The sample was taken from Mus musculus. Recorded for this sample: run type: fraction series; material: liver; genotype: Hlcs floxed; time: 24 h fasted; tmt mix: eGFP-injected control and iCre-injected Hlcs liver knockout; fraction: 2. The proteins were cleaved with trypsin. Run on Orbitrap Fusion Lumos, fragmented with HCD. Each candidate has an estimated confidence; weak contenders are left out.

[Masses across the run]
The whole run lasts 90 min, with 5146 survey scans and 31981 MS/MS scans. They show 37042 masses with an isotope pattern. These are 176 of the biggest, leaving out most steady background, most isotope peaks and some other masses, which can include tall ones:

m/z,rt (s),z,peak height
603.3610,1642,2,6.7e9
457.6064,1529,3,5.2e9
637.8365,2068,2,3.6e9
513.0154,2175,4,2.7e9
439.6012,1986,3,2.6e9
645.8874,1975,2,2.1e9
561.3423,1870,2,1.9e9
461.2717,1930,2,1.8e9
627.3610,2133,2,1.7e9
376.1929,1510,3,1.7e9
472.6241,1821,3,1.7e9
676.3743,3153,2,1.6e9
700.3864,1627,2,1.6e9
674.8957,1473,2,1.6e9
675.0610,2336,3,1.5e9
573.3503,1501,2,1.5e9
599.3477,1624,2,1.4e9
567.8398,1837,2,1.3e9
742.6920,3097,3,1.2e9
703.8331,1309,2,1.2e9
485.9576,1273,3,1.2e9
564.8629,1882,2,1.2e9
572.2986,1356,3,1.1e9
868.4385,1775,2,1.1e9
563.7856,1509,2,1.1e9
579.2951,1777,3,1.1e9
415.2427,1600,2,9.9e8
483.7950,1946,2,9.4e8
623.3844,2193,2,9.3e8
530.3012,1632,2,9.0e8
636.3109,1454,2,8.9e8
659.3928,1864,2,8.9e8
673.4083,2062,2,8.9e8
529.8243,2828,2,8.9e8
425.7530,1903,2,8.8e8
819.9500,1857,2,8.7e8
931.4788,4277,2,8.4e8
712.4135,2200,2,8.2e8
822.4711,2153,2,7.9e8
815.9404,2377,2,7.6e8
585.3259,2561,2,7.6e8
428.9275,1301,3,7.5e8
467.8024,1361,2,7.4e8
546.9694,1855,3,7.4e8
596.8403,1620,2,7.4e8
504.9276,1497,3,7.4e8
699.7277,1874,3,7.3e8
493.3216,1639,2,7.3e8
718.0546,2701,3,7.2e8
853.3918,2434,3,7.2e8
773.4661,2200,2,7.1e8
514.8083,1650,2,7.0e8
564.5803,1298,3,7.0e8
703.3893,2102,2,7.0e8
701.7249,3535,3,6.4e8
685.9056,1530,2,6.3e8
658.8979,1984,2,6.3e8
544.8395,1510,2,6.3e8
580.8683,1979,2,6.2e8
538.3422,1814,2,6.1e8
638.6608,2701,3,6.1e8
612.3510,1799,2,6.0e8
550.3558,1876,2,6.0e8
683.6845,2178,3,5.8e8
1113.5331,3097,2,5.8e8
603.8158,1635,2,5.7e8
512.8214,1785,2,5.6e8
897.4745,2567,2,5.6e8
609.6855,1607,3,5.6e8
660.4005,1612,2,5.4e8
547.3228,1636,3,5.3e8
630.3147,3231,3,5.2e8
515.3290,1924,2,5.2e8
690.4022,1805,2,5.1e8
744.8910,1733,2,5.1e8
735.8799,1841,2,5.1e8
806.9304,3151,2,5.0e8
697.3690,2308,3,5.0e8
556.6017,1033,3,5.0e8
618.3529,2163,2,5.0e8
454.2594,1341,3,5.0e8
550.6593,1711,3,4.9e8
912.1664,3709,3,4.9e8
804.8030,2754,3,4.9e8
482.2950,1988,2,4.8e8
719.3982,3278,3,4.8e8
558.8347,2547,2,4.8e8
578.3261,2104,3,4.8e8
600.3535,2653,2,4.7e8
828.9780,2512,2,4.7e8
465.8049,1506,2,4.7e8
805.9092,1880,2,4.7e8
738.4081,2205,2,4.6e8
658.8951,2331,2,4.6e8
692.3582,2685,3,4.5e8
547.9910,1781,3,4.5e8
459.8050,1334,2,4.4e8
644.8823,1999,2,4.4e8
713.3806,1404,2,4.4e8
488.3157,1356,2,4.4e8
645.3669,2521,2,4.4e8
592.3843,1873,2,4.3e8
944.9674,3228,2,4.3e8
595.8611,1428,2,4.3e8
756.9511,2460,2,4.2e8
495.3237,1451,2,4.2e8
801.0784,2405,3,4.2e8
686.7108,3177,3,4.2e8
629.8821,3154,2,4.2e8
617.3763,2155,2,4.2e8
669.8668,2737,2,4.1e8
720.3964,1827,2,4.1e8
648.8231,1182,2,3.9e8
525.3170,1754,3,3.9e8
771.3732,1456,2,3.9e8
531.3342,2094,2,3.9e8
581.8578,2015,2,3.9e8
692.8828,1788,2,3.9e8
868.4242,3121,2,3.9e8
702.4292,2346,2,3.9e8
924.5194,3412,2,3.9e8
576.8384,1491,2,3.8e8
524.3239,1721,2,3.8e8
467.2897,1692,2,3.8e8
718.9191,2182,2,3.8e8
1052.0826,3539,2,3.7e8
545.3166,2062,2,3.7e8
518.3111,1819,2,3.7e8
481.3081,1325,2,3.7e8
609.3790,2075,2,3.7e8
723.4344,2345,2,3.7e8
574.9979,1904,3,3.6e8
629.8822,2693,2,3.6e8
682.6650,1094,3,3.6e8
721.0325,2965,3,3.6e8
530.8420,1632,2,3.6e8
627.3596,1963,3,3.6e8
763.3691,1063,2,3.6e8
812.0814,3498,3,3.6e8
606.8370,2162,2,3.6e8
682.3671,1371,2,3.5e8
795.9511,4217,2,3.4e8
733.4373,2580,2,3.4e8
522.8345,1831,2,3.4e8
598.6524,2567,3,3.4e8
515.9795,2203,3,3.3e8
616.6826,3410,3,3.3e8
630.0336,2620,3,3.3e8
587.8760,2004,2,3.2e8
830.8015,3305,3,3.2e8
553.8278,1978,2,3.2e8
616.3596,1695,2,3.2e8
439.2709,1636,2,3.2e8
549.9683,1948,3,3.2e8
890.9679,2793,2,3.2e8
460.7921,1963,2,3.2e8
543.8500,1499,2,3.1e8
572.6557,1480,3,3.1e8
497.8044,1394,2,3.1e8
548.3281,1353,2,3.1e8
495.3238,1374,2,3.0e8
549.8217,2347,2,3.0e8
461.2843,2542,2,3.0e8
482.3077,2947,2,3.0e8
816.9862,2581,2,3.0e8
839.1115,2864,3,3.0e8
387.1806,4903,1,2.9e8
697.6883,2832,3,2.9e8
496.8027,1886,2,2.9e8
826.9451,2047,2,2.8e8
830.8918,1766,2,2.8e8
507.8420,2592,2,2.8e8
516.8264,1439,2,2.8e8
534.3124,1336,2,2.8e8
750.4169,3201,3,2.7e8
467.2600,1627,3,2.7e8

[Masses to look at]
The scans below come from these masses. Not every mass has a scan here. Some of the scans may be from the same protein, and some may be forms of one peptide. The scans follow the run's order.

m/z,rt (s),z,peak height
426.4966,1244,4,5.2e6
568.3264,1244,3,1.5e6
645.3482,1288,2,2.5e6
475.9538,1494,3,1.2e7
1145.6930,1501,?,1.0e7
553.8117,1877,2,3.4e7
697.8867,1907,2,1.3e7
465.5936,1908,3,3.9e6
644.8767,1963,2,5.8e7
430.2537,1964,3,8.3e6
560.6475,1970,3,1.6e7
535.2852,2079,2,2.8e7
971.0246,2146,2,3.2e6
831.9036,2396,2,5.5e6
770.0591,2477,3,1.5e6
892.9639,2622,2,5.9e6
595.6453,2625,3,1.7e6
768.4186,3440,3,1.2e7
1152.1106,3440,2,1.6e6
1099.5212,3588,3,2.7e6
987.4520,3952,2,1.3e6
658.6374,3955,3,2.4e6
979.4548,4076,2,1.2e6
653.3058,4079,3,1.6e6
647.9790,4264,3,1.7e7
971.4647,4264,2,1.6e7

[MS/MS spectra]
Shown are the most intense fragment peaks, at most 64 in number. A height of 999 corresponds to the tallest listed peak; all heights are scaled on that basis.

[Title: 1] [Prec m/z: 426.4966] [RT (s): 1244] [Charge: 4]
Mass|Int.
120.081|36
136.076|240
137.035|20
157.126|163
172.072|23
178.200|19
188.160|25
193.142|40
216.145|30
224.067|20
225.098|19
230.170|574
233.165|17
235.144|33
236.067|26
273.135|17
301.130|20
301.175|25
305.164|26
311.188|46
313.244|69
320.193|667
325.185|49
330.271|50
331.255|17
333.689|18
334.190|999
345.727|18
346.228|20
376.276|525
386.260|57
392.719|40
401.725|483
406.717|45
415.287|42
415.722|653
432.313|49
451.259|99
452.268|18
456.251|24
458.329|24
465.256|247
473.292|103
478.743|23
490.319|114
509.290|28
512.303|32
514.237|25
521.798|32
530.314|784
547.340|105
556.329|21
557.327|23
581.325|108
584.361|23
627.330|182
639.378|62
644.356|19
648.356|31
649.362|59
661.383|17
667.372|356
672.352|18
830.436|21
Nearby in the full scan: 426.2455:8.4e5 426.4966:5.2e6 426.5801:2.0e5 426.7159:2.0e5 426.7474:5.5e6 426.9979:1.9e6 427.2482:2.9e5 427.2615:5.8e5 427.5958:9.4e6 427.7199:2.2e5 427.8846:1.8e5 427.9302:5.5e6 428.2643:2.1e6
Ranking:
1) K(+229.16)GDHYVLNGNK(+229.16)	80%
2) (+229.16)-KGDHYVLNGNK(+229.16)	20%
These differ only in where the modification sits.
Source protein: Isovaleryl-CoA dehydrogenase, mitochondrial (Ivd, Q9JHI5)
Labelled peaks under the best match:
136.076  Y immonium
172.072  internal NG
230.170  whole tag
273.135  internal HY-CO
301.130  internal HY
325.185  b4-H2O++
330.271  a1
334.190  b4++
376.276  y1
406.717  b5-H2O++
415.287  b2
415.722  b5++
456.251  b6-H2O++
465.256  b6++
473.292  y2-NH3
490.319  y2
512.303  b3-H2O
521.798  b7++
530.314  b3
547.340  y3
639.378  a4
644.356  y4-NH3
649.362  b4-H2O
661.383  y4
667.372  b4
830.436  b5

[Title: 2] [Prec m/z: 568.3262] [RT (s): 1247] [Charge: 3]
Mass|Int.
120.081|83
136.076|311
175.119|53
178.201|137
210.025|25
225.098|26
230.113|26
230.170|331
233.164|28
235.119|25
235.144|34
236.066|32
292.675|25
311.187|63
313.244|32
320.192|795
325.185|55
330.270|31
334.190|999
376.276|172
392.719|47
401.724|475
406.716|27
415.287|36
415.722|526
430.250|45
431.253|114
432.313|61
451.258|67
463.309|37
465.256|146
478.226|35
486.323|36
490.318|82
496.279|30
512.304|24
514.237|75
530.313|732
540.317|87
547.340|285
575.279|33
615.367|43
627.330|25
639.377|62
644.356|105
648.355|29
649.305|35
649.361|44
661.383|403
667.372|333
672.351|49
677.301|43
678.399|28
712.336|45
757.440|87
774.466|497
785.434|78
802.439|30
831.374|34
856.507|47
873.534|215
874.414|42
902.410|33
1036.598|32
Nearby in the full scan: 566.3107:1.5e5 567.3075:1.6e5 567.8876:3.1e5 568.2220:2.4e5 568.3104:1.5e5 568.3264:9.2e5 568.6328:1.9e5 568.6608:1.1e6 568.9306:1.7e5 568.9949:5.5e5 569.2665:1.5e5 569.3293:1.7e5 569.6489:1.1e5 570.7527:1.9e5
Ranking:
1) (+229.16)-KGDHYVLNGNK(+229.16)	70%
2) K(+229.16)GDHYVLNGNK(+229.16)	30%
These differ only in where the modification sits.
Source protein: Isovaleryl-CoA dehydrogenase, mitochondrial (Ivd, Q9JHI5)
Labelled peaks under the best match:
136.076  Y immonium
230.170  whole tag
325.185  b4-H2O++
330.270  a1
334.190  b4++
376.276  y1
406.716  b5-H2O++
415.287  b2
415.722  b5++
465.256  b6++
490.318  y2
512.304  b3-H2O
530.313  b3
547.340  y3
639.377  a4
644.356  y4-NH3
649.361  b4-H2O
661.383  y4
667.372  b4
757.440  y5-NH3
774.466  y5
856.507  y6-NH3
873.534  y6
1036.598  y7

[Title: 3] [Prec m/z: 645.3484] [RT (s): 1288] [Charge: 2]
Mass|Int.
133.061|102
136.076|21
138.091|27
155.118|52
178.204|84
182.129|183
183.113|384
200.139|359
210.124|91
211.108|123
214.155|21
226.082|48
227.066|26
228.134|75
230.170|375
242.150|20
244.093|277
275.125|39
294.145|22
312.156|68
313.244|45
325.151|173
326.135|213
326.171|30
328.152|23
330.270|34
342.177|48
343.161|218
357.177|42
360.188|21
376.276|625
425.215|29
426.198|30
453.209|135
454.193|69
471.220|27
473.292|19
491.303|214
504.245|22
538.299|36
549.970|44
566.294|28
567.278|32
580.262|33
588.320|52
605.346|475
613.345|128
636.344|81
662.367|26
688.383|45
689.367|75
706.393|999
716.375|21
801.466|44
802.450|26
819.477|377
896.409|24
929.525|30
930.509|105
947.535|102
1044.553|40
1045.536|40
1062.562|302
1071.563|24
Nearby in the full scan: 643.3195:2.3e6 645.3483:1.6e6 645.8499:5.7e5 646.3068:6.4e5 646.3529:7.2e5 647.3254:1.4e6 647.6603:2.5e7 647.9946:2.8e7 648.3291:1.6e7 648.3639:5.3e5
Ranking:
1) QVDQLTNDK(+229.16)	99%
Source protein: Vimentin (Vim, P20152)
Labelled peaks:
200.139  a2
210.124  b2-H2O
211.108  b2-NH3
214.155  internal QL-CO
228.134  b2
230.170  whole tag
242.150  internal QL
244.093  internal DQ
325.151  b3-H2O
326.135  b3-NH3
343.161  b3
357.177  internal DQL
376.276  y1
453.209  b4-H2O
454.193  b4-NH3
471.220  b4
473.292  y2-H2O
491.303  y2
566.294  b5-H2O
567.278  b5-NH3
588.320  y3-NH3
605.346  y3
636.344  prec-H2O++
688.383  y4-H2O
689.367  y4-NH3
706.393  y4
801.466  y5-H2O
802.450  y5-NH3
819.477  y5
896.409  b8-H2O
929.525  y6-H2O
930.509  y6-NH3
947.535  y6
1044.553  y7-H2O
1045.536  y7-NH3
1062.562  y7

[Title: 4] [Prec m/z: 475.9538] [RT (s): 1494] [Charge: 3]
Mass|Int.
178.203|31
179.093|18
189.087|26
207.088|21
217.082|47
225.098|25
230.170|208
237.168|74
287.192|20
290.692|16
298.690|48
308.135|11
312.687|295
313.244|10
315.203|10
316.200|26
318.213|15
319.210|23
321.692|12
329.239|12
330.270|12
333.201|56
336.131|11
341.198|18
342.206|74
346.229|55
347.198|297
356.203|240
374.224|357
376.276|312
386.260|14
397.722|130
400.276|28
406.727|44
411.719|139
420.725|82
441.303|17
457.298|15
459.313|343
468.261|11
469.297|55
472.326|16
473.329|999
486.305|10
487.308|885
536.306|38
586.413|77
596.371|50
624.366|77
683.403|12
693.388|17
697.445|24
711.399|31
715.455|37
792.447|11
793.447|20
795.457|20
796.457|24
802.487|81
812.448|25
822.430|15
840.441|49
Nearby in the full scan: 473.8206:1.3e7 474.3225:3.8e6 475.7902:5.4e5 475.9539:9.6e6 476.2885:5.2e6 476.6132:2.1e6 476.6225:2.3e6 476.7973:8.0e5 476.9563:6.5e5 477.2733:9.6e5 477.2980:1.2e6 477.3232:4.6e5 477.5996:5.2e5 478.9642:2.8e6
Ranking:
1) (+229.16)-GSIHSELPK(+229.16)	99%
Source protein: Stabilin-2 (Stab2, Q8R4U0)
Labelled peaks:
189.087  internal SE-CO
207.088  internal HS-H2O
217.082  internal SE
225.098  internal HS
230.170  whole tag
237.168  y2++
287.192  b1
312.687  b4++
346.229  a2
347.198  b5-H2O++
356.203  b5++
374.224  b2
376.276  y1
411.719  b6-H2O++
420.725  b6++
459.313  a3
468.261  b7-H2O++
469.297  b3-H2O
473.329  y2
487.308  b3
586.413  y3
596.371  a4
624.366  b4
683.403  a5
693.388  b5-H2O
697.445  y4-H2O
711.399  b5
715.455  y4
802.487  y5
812.448  a6
822.430  b6-H2O
840.441  b6

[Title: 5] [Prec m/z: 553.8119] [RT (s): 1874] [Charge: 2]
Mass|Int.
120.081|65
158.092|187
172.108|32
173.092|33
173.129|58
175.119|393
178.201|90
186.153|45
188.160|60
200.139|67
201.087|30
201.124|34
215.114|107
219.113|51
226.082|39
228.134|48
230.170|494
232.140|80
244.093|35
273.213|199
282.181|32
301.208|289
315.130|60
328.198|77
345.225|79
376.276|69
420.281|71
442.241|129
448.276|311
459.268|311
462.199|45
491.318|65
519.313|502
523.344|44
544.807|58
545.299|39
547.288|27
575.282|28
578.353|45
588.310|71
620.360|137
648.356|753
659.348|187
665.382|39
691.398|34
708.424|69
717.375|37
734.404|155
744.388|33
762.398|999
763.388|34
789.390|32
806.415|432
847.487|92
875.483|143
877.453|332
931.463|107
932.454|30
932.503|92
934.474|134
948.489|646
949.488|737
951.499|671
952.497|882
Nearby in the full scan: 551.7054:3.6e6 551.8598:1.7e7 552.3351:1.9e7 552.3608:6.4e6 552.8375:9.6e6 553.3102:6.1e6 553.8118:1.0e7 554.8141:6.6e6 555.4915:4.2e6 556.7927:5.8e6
Ranking:
1) (+229.16)-AFAENLGR	99%
Source protein: Probable D-lactate dehydrogenase, mitochondrial (Ldhd, Q7TNG8)
Labelled peaks:
120.081  F immonium
158.092  y1-NH3
173.092  internal AE-CO
175.119  y1
200.139  internal NL-CO
201.087  internal AE
215.114  y2-NH3
219.113  internal FA
226.082  internal EN-H2O
228.134  internal NL
230.170  whole tag
232.140  y2
244.093  internal EN
273.213  a1
301.208  b1
315.130  internal AEN
328.198  y3-NH3
345.225  y3
420.281  a2
442.241  y4-NH3
448.276  b2
459.268  y4
462.199  internal FAEN
491.318  a3
519.313  b3
544.807  prec-H2O++
545.299  prec-NH3++
588.310  y5
620.360  a4
648.356  b4
659.348  y6
734.404  a5
744.388  b5-H2O
762.398  b5
789.390  y7-NH3
806.415  y7
847.487  a6
875.483  b6
932.503  b7

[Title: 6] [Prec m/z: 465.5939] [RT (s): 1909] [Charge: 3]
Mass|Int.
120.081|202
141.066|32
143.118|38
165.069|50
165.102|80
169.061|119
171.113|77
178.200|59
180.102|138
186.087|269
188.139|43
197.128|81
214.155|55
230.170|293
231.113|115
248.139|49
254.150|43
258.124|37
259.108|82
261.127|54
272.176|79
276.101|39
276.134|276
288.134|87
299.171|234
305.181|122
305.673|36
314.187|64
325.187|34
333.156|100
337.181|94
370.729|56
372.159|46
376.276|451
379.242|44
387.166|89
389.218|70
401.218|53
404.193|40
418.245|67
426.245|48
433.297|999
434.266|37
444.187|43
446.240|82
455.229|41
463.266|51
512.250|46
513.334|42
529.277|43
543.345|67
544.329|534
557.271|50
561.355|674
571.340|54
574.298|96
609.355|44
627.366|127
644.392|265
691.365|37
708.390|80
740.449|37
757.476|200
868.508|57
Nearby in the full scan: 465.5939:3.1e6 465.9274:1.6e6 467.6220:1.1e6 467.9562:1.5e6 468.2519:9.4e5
Ranking:
1) IGQFQLM(+15.99)QGK(+229.16)	99%
Source protein: Isovaleryl-CoA dehydrogenase, mitochondrial (Ivd, Q9JHI5)
Labelled peaks:
120.081  F immonium
143.118  a2
171.113  b2
186.087  internal GQ
230.170  whole tag
248.139  internal QF-CO
261.127  internal LM(+15.99)
276.101  internal M(+15.99)Q
276.134  internal QF
299.171  b3
333.156  internal GQF
376.276  y1
389.218  internal FQL
404.193  internal QFQ
418.245  a4
433.297  y2
446.240  b4
543.345  y3-H2O
544.329  y3-NH3
557.271  b5-NH3
561.355  y3
574.298  b5
644.392  y4-CH4SO
691.365  y4-NH3
708.390  y4
757.476  y5-CH4SO

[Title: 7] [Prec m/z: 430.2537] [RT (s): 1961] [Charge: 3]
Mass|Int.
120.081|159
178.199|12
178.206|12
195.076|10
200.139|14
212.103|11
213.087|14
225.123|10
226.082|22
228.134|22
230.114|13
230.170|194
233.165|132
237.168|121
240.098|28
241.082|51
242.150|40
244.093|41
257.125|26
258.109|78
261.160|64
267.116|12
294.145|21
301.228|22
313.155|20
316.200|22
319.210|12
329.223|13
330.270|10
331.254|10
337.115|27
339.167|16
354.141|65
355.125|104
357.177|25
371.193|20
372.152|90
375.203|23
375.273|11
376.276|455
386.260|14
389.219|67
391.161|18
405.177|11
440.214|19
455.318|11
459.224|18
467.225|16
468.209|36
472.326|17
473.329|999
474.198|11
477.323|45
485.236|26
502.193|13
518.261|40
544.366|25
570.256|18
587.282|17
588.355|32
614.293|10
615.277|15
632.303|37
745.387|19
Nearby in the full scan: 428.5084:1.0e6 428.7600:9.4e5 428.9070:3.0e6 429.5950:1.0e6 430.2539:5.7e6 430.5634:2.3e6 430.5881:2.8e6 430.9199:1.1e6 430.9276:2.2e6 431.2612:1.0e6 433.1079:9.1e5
Ranking:
1) FLQENLAPK(+229.16)	99%
Source protein: Isovaleryl-CoA dehydrogenase, mitochondrial (Ivd, Q9JHI5)
Labelled peaks:
120.081  F immonium
200.139  internal NL-CO
226.082  internal EN-H2O
228.134  internal NL
230.114  internal QE-CO
230.170  whole tag
233.165  a2
237.168  y2++
240.098  internal QE-H2O
242.150  internal LQ
244.093  internal EN
258.109  internal QE
261.160  b2
339.167  internal ENL-H2O
354.141  internal QEN-H2O
357.177  internal ENL
371.193  internal LQE
372.152  internal QEN
376.276  y1
389.219  b3
455.318  y2-H2O
473.329  y2
485.236  internal LQEN
518.261  b4
544.366  y3
614.293  b5-H2O
615.277  b5-NH3
632.303  b5
745.387  b6

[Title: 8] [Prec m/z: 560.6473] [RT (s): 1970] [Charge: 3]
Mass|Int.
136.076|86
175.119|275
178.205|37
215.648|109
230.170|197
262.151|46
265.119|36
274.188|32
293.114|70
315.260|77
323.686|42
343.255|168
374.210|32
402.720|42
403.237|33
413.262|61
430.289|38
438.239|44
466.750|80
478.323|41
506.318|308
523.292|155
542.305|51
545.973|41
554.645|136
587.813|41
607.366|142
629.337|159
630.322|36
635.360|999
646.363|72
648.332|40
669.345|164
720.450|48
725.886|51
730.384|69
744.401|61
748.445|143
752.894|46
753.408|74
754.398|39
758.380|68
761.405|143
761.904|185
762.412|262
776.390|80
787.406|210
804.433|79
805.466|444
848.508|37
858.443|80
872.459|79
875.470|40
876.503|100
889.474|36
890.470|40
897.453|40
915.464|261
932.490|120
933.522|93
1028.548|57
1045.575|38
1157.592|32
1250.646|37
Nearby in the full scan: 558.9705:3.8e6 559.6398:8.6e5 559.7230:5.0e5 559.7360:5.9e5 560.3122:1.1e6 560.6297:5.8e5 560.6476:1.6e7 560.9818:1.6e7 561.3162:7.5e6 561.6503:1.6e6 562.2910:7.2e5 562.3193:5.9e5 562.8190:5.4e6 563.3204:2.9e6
Ranking:
1) (+229.16)-LYEIGAGTSEVRR	99%
Source protein: Isovaleryl-CoA dehydrogenase, mitochondrial (Ivd, Q9JHI5)
Labelled peaks:
136.076  Y immonium
175.119  y1
215.648  y3++
230.170  whole tag
265.119  internal YE-CO
293.114  internal YE
315.260  a1
323.686  y5++
343.255  b1
374.210  y6++
402.720  y7++
413.262  y3-NH3
430.289  y3
438.239  y8++
466.750  y9++
478.323  a2
506.318  b2
523.292  y10++
542.305  y4-NH3
554.645  prec-H2O+++
587.813  y11++
607.366  a3
629.337  y5-NH3
635.360  b3
646.363  y5
669.345  y12++
720.450  a4
730.384  y6-NH3
744.401  b12-H2O++
748.445  b4
753.408  b12++
787.406  y7-NH3
804.433  y7
805.466  b5
848.508  a6
858.443  y8-NH3
875.470  y8
876.503  b6
915.464  y9-NH3
932.490  y9
933.522  b7
1028.548  y10-NH3
1045.575  y10
1157.592  y11-NH3
1250.646  b10

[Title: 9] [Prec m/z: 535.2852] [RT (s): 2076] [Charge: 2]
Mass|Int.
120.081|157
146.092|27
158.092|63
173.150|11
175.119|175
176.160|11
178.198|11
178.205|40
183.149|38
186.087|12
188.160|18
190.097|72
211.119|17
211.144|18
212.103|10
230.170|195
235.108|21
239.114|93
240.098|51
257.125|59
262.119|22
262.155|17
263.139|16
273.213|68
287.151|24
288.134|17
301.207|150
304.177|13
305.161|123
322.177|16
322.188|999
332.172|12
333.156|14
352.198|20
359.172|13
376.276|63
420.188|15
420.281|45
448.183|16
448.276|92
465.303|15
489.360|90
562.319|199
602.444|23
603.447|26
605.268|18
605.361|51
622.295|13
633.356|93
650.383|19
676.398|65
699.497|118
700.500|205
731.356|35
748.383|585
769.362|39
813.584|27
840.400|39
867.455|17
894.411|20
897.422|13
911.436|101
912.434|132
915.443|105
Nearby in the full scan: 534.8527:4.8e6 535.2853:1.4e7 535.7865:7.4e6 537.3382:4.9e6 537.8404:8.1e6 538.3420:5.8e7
Ranking:
1) (+229.16)-AFNADFR	99%
Source protein: Isovaleryl-CoA dehydrogenase, mitochondrial (Ivd, Q9JHI5) (or a close relative)
Labelled peaks:
120.081  F immonium
158.092  y1-NH3
175.119  y1
186.087  internal NA
230.170  whole tag
262.119  internal FN
273.213  a1
301.207  b1
304.177  y2-H2O
305.161  y2-NH3
322.188  y2
333.156  internal FNA
420.188  y3-NH3
420.281  a2
448.183  internal FNAD
448.276  b2
562.319  b3
605.268  y5-NH3
605.361  a4
622.295  y5
633.356  b4
731.356  b5-NH3
748.383  b5
769.362  y6

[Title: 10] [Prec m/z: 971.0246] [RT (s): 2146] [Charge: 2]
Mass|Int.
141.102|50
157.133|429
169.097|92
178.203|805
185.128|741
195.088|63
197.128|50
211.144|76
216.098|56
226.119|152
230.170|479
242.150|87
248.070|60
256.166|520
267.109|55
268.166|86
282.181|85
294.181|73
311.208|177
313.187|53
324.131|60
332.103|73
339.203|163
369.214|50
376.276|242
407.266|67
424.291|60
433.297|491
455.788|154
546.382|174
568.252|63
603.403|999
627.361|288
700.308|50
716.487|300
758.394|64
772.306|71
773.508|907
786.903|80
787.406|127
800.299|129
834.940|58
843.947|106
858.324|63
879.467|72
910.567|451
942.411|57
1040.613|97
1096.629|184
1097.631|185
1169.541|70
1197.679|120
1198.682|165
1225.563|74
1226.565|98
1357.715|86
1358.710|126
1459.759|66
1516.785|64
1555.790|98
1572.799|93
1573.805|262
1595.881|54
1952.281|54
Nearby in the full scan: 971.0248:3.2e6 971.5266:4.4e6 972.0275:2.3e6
Ranking:
1) ALALGGTC(+57.02)TGEHGIGLGK(+229.16)	99%
Source protein: Probable D-lactate dehydrogenase, mitochondrial (Ldhd, Q7TNG8)
Labelled peaks:
157.133  a2
185.128  b2
195.088  internal HG
216.098  internal GGT
230.170  whole tag
242.150  internal ALG
256.166  b3
267.109  internal EH
324.131  internal GEH
376.276  y1
433.297  y2
546.382  y3
603.403  y4
716.487  y5
758.394  y13++
773.508  y6
786.903  y14++
787.406  y14++ M+1
834.940  y15-NH3++
910.567  y7
1096.629  y9
1097.631  y9 M+1
1197.679  y10
1198.682  y10 M+1
1225.563  b13
1226.565  b13 M+1
1357.715  y11
1358.710  y11 M+1
1572.799  y14

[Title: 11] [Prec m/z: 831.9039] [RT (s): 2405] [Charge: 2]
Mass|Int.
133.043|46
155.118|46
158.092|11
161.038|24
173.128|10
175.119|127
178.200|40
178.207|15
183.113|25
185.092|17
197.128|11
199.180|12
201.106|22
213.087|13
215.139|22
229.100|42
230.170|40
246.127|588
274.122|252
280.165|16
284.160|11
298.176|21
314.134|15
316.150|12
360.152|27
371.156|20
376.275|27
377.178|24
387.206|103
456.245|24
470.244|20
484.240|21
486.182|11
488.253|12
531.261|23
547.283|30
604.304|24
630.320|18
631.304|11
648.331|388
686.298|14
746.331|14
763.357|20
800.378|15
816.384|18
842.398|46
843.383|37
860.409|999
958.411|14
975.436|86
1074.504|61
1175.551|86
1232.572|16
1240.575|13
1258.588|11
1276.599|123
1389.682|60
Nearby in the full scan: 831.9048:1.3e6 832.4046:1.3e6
Ranking:
1) C(+57.02)LLTTVDPDTGISDR	99%
Source protein: Mitochondrial amidoxime-reducing component 1 (Mtarc1, Q9CW42)
Labelled peaks:
133.043  a1
158.092  y1-NH3
175.119  y1
185.092  internal DP-CO
197.128  internal LT-H2O
213.087  internal DP
215.139  internal LT
246.127  a2
274.122  b2
314.134  internal PDT
316.150  internal TVD
360.152  y3-NH3
371.156  internal PDTG
377.178  y3
387.206  b3
470.244  b4-H2O
484.240  internal PDTGI
488.253  b4
547.283  y5
630.320  y6-H2O
631.304  y6-NH3
648.331  y6
746.331  y7-NH3
763.357  y7
842.398  y8-H2O
843.383  y8-NH3
860.409  y8
958.411  y9-NH3
975.436  y9
1074.504  y10
1175.551  y11
1258.588  y12-H2O
1276.599  y12
1389.682  y13

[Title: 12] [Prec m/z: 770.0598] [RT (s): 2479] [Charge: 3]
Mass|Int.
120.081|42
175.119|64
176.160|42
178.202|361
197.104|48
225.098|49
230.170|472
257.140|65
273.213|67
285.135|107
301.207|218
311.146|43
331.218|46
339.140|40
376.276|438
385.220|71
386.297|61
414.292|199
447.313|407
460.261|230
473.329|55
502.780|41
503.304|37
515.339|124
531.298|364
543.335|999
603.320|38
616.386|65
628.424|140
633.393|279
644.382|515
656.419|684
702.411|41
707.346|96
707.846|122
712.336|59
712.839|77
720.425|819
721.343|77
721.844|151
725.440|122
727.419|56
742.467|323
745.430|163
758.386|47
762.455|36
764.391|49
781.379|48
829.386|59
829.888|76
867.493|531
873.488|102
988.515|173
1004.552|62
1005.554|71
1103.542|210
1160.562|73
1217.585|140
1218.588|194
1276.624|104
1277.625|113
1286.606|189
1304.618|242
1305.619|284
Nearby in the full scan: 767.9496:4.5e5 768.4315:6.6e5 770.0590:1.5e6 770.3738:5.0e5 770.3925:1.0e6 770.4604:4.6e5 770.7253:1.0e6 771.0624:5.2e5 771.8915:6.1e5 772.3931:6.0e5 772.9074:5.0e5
Ranking:
1) (+229.16)-TEAITQDN(+0.98)GGSHFSWAK(+229.16)	99%
Source protein: Probable D-lactate dehydrogenase, mitochondrial (Ldhd, Q7TNG8)
Labelled peaks:
120.081  F immonium
197.104  internal SH-CO
225.098  internal SH
230.170  whole tag
257.140  internal HF-CO
285.135  internal HF
331.218  b1
339.140  internal GGSH
376.276  y1
447.313  y2
460.261  b2
502.780  y6++
503.304  a3
531.298  b3
603.320  y9++
616.386  a4
633.393  y3
644.382  b4
702.411  y4-H2O
712.336  b12-H2O++
712.839  b12-H2O++ M+1
720.425  y4
721.343  b12++
727.419  b5-H2O
745.430  b5
764.391  prec-NH3+++
829.386  b14-H2O++
829.888  b14-H2O++ M+1
867.493  y5
873.488  b6
988.515  b7
1004.552  y6
1005.554  y6 M+1
1103.542  b8
1160.562  b9
1217.585  b10
1218.588  b10 M+1
1276.624  a11
1277.625  a11 M+1
1286.606  b11-H2O
1304.618  b11
1305.619  b11 M+1

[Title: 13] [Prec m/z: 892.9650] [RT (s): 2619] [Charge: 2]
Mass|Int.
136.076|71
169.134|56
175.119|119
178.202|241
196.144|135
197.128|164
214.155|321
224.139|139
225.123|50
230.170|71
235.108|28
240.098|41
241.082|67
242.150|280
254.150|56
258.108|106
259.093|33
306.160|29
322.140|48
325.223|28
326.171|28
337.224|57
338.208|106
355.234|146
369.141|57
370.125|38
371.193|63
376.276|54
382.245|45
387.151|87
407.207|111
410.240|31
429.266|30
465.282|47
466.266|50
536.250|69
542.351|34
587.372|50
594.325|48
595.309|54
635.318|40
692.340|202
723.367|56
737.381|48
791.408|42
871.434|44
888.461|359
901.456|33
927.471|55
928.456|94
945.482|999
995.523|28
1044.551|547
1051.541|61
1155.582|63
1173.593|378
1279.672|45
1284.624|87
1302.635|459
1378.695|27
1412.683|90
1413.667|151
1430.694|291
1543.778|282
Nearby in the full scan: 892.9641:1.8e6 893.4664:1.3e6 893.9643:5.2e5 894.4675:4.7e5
Ranking:
1) QLLQEEVGPVGVETMR	99%
Source protein: Probable D-lactate dehydrogenase, mitochondrial (Ldhd, Q7TNG8)
Labelled peaks:
169.134  internal PV-CO
175.119  y1
197.128  internal PV
214.155  a2
224.139  b2-H2O
225.123  b2-NH3
240.098  internal QE-H2O
241.082  internal EE-H2O
242.150  b2
254.150  internal VGP
258.108  internal QE
259.093  internal EE
306.160  y2
337.224  b3-H2O
338.208  b3-NH3
355.234  b3
369.141  internal QEE-H2O
371.193  internal LQE
387.151  internal QEE
407.207  y3
465.282  b4-H2O
466.266  b4-NH3
536.250  y4
594.325  b5-H2O
595.309  b5-NH3
635.318  y5
692.340  y6
723.367  b6-H2O
791.408  y7
871.434  y8-NH3
888.461  y8
927.471  y9-H2O
928.456  y9-NH3
945.482  y9
1044.551  y10
1155.582  y11-H2O
1173.593  y11
1284.624  y12-H2O
1302.635  y12
1412.683  y13-H2O
1413.667  y13-NH3
1430.694  y13
1543.778  y14

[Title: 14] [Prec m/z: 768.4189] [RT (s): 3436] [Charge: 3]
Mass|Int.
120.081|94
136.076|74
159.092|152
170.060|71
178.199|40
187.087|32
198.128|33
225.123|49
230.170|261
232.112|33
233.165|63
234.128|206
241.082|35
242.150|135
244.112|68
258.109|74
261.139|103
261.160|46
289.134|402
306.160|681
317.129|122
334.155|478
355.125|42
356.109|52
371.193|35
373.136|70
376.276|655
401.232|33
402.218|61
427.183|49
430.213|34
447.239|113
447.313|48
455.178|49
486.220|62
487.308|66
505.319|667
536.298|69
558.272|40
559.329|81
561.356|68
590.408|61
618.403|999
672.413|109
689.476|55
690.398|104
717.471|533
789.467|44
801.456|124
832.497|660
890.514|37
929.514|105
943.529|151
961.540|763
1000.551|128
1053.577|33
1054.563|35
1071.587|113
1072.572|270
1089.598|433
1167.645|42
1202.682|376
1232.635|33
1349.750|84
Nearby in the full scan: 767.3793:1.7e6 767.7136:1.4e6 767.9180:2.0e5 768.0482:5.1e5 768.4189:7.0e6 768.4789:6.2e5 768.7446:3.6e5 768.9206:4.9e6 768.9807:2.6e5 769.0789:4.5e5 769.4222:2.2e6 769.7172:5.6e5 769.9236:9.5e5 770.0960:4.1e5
Ranking:
1) (+229.16)-DLTLEQAYSYTVENAK(+229.16)	90%
Source protein: Tryptophan--tRNA ligase, cytoplasmic (Wars1, P32921)
Labelled peaks:
136.076  Y immonium
230.170  whole tag
376.276  y1
447.313  y2
559.329  b3
561.356  y3
672.413  b4
690.398  y4
789.467  y5
801.456  b5
890.514  y6
929.514  b6
1000.551  b7
1053.577  y7
1232.635  b9-H2O

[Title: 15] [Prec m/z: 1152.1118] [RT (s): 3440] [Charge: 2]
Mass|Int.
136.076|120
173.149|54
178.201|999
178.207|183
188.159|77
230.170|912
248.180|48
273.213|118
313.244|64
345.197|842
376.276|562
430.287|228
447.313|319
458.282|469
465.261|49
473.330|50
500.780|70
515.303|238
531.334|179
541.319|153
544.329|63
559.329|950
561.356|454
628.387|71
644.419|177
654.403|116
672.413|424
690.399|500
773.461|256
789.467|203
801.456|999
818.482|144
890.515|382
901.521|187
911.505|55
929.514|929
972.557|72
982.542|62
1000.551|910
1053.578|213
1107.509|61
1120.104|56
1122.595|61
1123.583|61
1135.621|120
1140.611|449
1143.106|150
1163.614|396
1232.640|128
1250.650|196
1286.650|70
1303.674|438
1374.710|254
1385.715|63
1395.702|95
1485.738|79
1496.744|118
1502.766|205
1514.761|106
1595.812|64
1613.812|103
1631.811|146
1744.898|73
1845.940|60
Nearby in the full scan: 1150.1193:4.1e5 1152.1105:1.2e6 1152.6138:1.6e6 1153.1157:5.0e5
The same neutral mass as scan 14, at another charge and at about the same time. Shared peaks include scan 14's b7, y1, y2, y3, y4, y5, y6 and y7.
Ranking:
1) (+229.16)-DLTLEQAYSYTVENAK(+229.16)	99%
Source protein: Tryptophan--tRNA ligase, cytoplasmic (Wars1, P32921)
Labelled peaks:
136.076  Y immonium
230.170  whole tag
345.197  b1
376.276  y1
430.287  a2
447.313  y2
458.282  b2
531.334  a3
541.319  b3-H2O
544.329  y3-NH3
559.329  b3
561.356  y3
644.419  a4
654.403  b4-H2O
672.413  b4
690.399  y4
773.461  a5
789.467  y5
801.456  b5
890.515  y6
901.521  a6
911.505  b6-H2O
929.514  b6
972.557  a7
982.542  b7-H2O
1000.551  b7
1053.578  y7
1122.595  y8-H2O
1123.583  y8-NH3
1135.621  a8
1140.611  y8
1143.106  prec-H2O++
1163.614  b8
1232.640  b9-H2O
1250.650  b9
1286.650  y9-NH3
1303.674  y9
1374.710  y10
1395.702  b10-H2O
1485.738  y11-NH3
1496.744  b11-H2O
1502.766  y11
1514.761  b11
1595.812  b12-H2O
1631.811  y12
1744.898  y13
1845.940  y14

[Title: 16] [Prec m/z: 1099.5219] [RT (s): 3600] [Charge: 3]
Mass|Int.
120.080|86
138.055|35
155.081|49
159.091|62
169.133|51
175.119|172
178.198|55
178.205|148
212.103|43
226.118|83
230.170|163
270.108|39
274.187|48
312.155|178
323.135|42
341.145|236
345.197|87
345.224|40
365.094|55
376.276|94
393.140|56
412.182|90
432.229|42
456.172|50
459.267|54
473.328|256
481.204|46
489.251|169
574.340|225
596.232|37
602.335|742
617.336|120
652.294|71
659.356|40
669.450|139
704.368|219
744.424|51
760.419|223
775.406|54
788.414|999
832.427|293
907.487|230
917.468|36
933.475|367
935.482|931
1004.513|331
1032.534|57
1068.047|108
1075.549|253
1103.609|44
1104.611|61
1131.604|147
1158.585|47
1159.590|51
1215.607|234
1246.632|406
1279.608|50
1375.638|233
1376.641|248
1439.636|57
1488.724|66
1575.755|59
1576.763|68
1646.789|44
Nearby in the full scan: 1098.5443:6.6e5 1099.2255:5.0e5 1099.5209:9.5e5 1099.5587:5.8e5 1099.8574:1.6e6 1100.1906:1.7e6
Ranking:
1) (+229.16)-DSGLWFPVDPGADASLC(+57.02)GM(+15.99)AATGASGTNAVR	99%
Source protein: Probable D-lactate dehydrogenase, mitochondrial (Ldhd, Q7TNG8)
Labelled peaks:
120.080  F immonium
155.081  internal PG
159.091  W immonium
175.119  y1
226.118  internal PGA
230.170  whole tag
270.108  internal DPG
274.187  y2
312.155  internal PVD
341.145  internal DPGA
345.197  b1
345.224  y3
365.094  internal C(+57.02)GM(+15.99)
412.182  internal PGADA
432.229  b2
459.267  y4
489.251  b3
574.340  a4
602.335  b4
617.336  y6
704.368  y7
760.419  a5
775.406  y8
788.414  b5
832.427  y9
907.487  a6
917.468  b6-H2O
933.475  y10
935.482  b6
1004.513  y11
1032.534  b7
1075.549  y12
1103.609  a8
1131.604  b8
1158.585  y13-CH4SO
1159.590  y13-CH4SO M+1
1215.607  y14-CH4SO
1246.632  b9
1279.608  y14
1375.638  y15-CH4SO
1376.641  y15-CH4SO M+1
1439.636  y15
1488.724  y16-CH4SO
1575.755  y17-CH4SO
1576.763  y17-CH4SO M+1
1646.789  y18-CH4SO

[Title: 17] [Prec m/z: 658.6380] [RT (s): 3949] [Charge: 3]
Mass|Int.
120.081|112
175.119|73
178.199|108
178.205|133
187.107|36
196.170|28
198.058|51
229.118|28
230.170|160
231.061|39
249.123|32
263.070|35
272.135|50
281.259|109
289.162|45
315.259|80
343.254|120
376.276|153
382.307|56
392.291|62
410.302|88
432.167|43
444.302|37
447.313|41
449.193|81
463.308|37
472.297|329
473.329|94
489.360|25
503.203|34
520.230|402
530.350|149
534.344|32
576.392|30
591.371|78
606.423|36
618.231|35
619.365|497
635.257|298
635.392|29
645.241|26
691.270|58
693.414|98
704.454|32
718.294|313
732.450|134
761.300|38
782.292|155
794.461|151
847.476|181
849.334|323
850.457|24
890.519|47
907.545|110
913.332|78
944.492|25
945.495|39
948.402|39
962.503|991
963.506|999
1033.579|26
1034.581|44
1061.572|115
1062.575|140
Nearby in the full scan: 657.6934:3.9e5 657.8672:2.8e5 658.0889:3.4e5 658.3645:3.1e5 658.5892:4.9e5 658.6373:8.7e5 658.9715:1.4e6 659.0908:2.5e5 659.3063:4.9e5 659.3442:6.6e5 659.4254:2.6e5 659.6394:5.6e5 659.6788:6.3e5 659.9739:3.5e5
Ranking:
1) (+229.16)-IEFLDDVMM(+15.99)DAC(+57.02)NR	95%
Source protein: Probable D-lactate dehydrogenase, mitochondrial (Ldhd, Q7TNG8)
Labelled peaks:
120.081  F immonium
175.119  y1
229.118  internal LD
230.170  whole tag
231.061  internal DD
263.070  internal M(+15.99)D
272.135  y2-NH3
289.162  y2
315.259  a1
343.254  b1
432.167  y3-NH3
444.302  a2
449.193  y3
472.297  b2
503.203  y4-NH3
520.230  y4
591.371  a3
618.231  y5-NH3
619.365  b3
635.257  y5
704.454  a4
718.294  y6-CH4SO
732.450  b4
782.292  y6
847.476  b5
849.334  y7-CH4SO
913.332  y7
944.492  b6-H2O
948.402  y8-CH4SO
962.503  b6
963.506  b6 M+1
1033.579  a7
1061.572  b7
1062.575  b7 M+1

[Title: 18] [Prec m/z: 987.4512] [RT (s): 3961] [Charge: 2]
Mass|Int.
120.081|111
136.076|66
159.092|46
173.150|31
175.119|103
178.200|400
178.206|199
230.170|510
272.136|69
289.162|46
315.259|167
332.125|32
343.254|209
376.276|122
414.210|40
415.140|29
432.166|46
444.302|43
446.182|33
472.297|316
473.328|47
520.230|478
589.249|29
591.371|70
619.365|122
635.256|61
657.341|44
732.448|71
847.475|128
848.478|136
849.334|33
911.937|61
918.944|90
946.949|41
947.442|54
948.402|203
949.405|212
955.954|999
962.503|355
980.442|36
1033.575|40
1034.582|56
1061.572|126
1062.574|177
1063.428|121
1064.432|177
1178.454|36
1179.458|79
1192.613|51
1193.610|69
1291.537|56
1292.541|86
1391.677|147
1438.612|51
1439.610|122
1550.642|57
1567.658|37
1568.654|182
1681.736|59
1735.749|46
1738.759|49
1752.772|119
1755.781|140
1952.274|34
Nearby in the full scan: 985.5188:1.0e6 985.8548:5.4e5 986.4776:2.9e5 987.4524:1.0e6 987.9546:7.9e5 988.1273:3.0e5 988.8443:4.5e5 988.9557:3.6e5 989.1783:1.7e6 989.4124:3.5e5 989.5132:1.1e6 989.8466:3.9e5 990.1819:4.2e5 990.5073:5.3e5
The same neutral mass as scan 17, in a different charge state and at about the same time. Shared peaks include scan 17's b4, b5, b6, b7, y1, y2, y4 and y5.
Ranking:
1) (+229.16)-IEFLDDVMM(+15.99)DAC(+57.02)NR	90%
2) (+229.16)-IEFLDDVM(+15.99)MDAC(+57.02)NR	5%
These differ only in where the modification sits.
Source protein: Probable D-lactate dehydrogenase, mitochondrial (Ldhd, Q7TNG8)
Labelled peaks under the best match:
120.081  F immonium
175.119  y1
230.170  whole tag
272.136  y2-NH3
289.162  y2
315.259  a1
343.254  b1
432.166  y3-NH3
444.302  a2
472.297  b2
520.230  y4
591.371  a3
619.365  b3
635.256  y5
732.448  b4
847.475  b5
848.478  b5 M+1
849.334  y7-CH4SO
948.402  y8-CH4SO
949.405  y8-CH4SO M+1
962.503  b6
1033.575  a7
1061.572  b7
1063.428  y9-CH4SO
1178.454  y10-CH4SO
1192.613  b8
1193.610  b8 M+1
1291.537  y11-CH4SO
1292.541  y11-CH4SO M+1
1438.612  y12-CH4SO
1567.658  y13-CH4SO

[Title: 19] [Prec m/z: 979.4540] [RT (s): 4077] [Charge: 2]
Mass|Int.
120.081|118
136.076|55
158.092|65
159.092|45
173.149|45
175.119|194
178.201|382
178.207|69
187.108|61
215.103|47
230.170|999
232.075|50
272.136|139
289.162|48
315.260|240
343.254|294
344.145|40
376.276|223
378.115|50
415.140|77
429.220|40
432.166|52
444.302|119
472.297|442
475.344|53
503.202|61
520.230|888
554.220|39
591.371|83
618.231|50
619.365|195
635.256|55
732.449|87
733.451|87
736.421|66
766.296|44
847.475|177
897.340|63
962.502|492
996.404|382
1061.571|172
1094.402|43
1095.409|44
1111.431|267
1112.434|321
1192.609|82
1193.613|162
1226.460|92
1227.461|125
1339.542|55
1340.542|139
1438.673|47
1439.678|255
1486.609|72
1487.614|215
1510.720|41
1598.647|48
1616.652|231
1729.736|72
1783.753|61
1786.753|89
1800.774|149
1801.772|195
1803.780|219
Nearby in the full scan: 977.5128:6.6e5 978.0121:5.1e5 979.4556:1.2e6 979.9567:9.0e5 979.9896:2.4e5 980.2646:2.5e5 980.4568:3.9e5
Against scan 18, the neutral mass is about 15.99 Da lighter. Recurring here: scan 18's b5, b6, b7, b8, y1, y2, y4 and y5.
Ranking:
1) (+229.16)-IEFLDDVMMDAC(+57.02)NR	99%
Source protein: Probable D-lactate dehydrogenase, mitochondrial (Ldhd, Q7TNG8)
Labelled peaks:
120.081  F immonium
158.092  y1-NH3
175.119  y1
187.108  internal DV-CO
215.103  internal DV
230.170  whole tag
232.075  internal AC(+57.02)
272.136  y2-NH3
289.162  y2
315.260  a1
343.254  b1
344.145  internal LDD
378.115  internal MMD
432.166  y3-NH3
444.302  a2
472.297  b2
503.202  y4-NH3
520.230  y4
591.371  a3
618.231  y5-NH3
619.365  b3
635.256  y5
732.449  b4
766.296  y6
847.475  b5
897.340  y7
962.502  b6
996.404  y8
1061.571  b7
1094.402  y9-NH3
1095.409  y9-NH3 M+1
1111.431  y9
1112.434  y9 M+1
1192.609  b8
1226.460  y10
1227.461  y10 M+1
1339.542  y11
1438.673  b10
1486.609  y12

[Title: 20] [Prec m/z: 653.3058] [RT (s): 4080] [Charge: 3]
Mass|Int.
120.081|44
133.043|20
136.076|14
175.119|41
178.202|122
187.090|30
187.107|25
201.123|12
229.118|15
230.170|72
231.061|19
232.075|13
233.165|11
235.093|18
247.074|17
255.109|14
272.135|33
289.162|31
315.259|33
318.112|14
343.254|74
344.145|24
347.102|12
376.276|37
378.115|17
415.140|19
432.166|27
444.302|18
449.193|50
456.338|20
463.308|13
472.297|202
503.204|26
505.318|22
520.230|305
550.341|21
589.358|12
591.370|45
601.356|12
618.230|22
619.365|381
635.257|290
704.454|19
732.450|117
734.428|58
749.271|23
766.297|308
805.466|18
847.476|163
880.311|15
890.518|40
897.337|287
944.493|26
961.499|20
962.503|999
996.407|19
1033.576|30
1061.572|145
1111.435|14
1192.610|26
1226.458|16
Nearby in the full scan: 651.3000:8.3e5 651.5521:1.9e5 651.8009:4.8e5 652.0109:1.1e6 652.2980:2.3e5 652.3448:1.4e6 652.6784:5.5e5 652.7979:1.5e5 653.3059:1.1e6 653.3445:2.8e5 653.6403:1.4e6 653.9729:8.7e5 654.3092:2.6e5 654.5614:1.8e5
Same neutral mass as scan 19, at another charge and at about the same time. Recurring here: scan 19's y2, y4, y5, y6, y7, y8, y9 and y10.
Ranking:
1) (+229.16)-IEFLDDVMMDAC(+57.02)NR	99%
Source protein: Probable D-lactate dehydrogenase, mitochondrial (Ldhd, Q7TNG8)
Labelled peaks:
120.081  F immonium
133.043  C(cam) immonium
175.119  y1
201.123  internal LD-CO
229.118  internal LD
230.170  whole tag
231.061  internal DD
232.075  internal AC(+57.02)
247.074  internal MD
272.135  y2-NH3
289.162  y2
315.259  a1
318.112  internal MDA
343.254  b1
344.145  internal LDD
347.102  internal DAC(+57.02)
378.115  internal MMD
432.166  y3-NH3
444.302  a2
449.193  y3
472.297  b2
503.204  y4-NH3
520.230  y4
591.370  a3
601.356  b3-H2O
618.230  y5-NH3
619.365  b3
635.257  y5
704.454  a4
732.450  b4
749.271  y6-NH3
766.297  y6
847.476  b5
880.311  y7-NH3
897.337  y7
944.493  b6-H2O
962.503  b6
996.407  y8
1033.576  a7
1061.572  b7
1111.435  y9
1192.610  b8
1226.458  y10

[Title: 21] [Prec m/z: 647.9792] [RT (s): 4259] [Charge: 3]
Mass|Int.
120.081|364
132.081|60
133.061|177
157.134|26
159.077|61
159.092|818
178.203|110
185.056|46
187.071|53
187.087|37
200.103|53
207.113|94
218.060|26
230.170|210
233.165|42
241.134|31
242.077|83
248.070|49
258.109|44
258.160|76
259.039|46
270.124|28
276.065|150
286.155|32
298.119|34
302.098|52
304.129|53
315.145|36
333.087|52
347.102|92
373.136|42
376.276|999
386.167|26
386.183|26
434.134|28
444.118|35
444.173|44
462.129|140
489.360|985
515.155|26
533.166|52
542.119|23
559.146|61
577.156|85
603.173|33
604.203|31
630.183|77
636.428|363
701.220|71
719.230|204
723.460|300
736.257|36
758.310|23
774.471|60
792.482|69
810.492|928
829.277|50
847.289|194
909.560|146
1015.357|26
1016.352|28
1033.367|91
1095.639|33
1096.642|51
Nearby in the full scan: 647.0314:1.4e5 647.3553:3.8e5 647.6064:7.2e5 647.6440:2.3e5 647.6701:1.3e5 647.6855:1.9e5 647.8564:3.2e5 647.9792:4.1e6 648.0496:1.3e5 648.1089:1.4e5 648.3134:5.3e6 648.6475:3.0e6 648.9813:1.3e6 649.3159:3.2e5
Ranking:
1) DC(+57.02)GEDAAQWVSSFLK(+229.16)	99%
Source protein: Mitochondrial amidoxime-reducing component 1 (Mtarc1, Q9CW42)
Labelled peaks:
120.081  F immonium
159.077  internal GE-CO
159.092  W immonium
187.071  internal GE
200.103  internal AQ
218.060  internal C(+57.02)G
230.170  whole tag
248.070  a2
258.109  internal DAA
258.160  internal WV-CO
276.065  b2
286.155  internal WV
302.098  internal GED
315.145  internal QW
333.087  b3
347.102  internal C(+57.02)GE
373.136  internal GEDA
376.276  y1
386.167  internal DAAQ
386.183  internal AQW
434.134  a4
444.118  b4-H2O
462.129  b4
489.360  y2
559.146  b5-H2O
577.156  b5
630.183  b6-H2O
636.428  y3
701.220  b7-H2O
719.230  b7
723.460  y4
792.482  y5-H2O
810.492  y5
829.277  b8-H2O
847.289  b8
909.560  y6
1015.357  b9-H2O
1016.352  b9-H2O M+1
1033.367  b9
1095.639  y7

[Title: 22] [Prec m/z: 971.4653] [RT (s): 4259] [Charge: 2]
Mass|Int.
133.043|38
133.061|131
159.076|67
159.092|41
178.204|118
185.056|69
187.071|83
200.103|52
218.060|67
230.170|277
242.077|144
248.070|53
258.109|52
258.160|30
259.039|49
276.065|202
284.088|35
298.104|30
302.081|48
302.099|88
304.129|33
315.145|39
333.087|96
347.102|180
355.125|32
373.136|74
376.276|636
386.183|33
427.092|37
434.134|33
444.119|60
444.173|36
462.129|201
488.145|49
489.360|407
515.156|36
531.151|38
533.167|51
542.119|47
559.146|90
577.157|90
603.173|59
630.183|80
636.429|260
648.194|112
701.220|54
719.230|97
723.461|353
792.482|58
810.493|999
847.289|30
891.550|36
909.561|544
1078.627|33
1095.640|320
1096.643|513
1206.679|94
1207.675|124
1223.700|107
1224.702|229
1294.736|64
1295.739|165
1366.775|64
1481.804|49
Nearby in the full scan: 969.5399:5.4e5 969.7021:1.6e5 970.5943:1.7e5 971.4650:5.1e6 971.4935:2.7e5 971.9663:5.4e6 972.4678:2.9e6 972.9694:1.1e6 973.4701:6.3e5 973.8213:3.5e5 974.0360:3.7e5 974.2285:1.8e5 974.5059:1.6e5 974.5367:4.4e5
Same neutral mass as scan 21, in a different charge state and at about the same time. The peaks in common include scan 21's b8, y1, y2, y3, y4, y5, y6 and y7.
Ranking:
1) DC(+57.02)GEDAAQWVSSFLK(+229.16)	99%
Source protein: Mitochondrial amidoxime-reducing component 1 (Mtarc1, Q9CW42)
Labelled peaks:
133.043  C(cam) immonium
159.076  internal GE-CO
159.092  W immonium
187.071  internal GE
200.103  internal AQ
218.060  internal C(+57.02)G
230.170  whole tag
248.070  a2
258.109  internal DAA
276.065  b2
284.088  internal GED-H2O
302.099  internal GED
315.145  internal QW
333.087  b3
347.102  internal C(+57.02)GE
373.136  internal GEDA
376.276  y1
386.183  internal AQW
434.134  a4
444.119  b4-H2O
462.129  b4
489.360  y2
559.146  b5-H2O
577.157  b5
630.183  b6-H2O
636.429  y3
648.194  b6
701.220  b7-H2O
719.230  b7
723.461  y4
792.482  y5-H2O
810.493  y5
847.289  b8
891.550  y6-H2O
909.561  y6
1095.640  y7
1206.679  y8-NH3
1207.675  y8-NH3 M+1
1223.700  y8
1294.736  y9

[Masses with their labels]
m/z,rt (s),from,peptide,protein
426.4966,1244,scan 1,K(+229.16)GDHYVLNGNK(+229.16) (site uncertain),Ivd
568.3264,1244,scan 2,(+229.16)-KGDHYVLNGNK(+229.16) (site uncertain),Ivd
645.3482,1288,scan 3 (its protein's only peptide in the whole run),QVDQLTNDK(+229.16),Vim (rests on one peptide)
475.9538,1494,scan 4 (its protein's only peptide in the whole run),(+229.16)-GSIHSELPK(+229.16),Stab2 (rests on one peptide)
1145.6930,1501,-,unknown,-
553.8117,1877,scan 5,(+229.16)-AFAENLGR,Ldhd
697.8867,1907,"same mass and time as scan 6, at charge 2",IGQFQLM(+15.99)QGK(+229.16),Ivd
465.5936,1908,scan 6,IGQFQLM(+15.99)QGK(+229.16),Ivd
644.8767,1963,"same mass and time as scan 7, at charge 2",FLQENLAPK(+229.16),Ivd
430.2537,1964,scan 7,FLQENLAPK(+229.16),Ivd
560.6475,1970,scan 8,(+229.16)-LYEIGAGTSEVRR,Ivd
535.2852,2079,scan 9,(+229.16)-AFNADFR,Ivd (or a close relative)
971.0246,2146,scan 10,ALALGGTC(+57.02)TGEHGIGLGK(+229.16),Ldhd
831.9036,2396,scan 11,C(+57.02)LLTTVDPDTGISDR,Mtarc1
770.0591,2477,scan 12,(+229.16)-TEAITQDN(+0.98)GGSHFSWAK(+229.16),Ldhd
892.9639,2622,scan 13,QLLQEEVGPVGVETMR,Ldhd
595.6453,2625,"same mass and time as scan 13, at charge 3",QLLQEEVGPVGVETMR,Ldhd
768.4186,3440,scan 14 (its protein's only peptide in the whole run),(+229.16)-DLTLEQAYSYTVENAK(+229.16),Wars1 (rests on one peptide)
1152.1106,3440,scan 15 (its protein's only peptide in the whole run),(+229.16)-DLTLEQAYSYTVENAK(+229.16),Wars1 (rests on one peptide)
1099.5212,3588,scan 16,(+229.16)-DSGLWFPVDPGADASLC(+57.02)GM(+15.99)AATGASGTNAVR,Ldhd
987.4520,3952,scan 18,(+229.16)-IEFLDDVMM(+15.99)DAC(+57.02)NR (site uncertain),Ldhd
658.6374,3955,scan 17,(+229.16)-IEFLDDVMM(+15.99)DAC(+57.02)NR,Ldhd
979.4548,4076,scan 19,(+229.16)-IEFLDDVMMDAC(+57.02)NR,Ldhd
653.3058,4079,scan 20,(+229.16)-IEFLDDVMMDAC(+57.02)NR,Ldhd
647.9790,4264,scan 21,DC(+57.02)GEDAAQWVSSFLK(+229.16),Mtarc1
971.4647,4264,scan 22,DC(+57.02)GEDAAQWVSSFLK(+229.16),Mtarc1

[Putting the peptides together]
- Scans 1, 2, 6, 7, 8 and 9: 5 peptides of Isovaleryl-CoA dehydrogenase, mitochondrial (Ivd, Q9JHI5). These scans cover residues 57-65, 184-194, 317-326, 400-412 and 418-424 of its 424 residues. 1 of the peptides could also come from a close relative.
- Scans 5, 10, 12, 13, 16, 17, 18, 19 and 20: 6 peptides of Probable D-lactate dehydrogenase, mitochondrial (Ldhd, Q7TNG8). These scans cover residues 149-179, 276-289, 319-335, 423-430, 432-449 and 451-466 of its 484 residues.
- Scans 11, 21 and 22: 2 peptides of Mitochondrial amidoxime-reducing component 1 (Mtarc1, Q9CW42). These scans cover residues 163-177 and 276-290 of its 340 residues.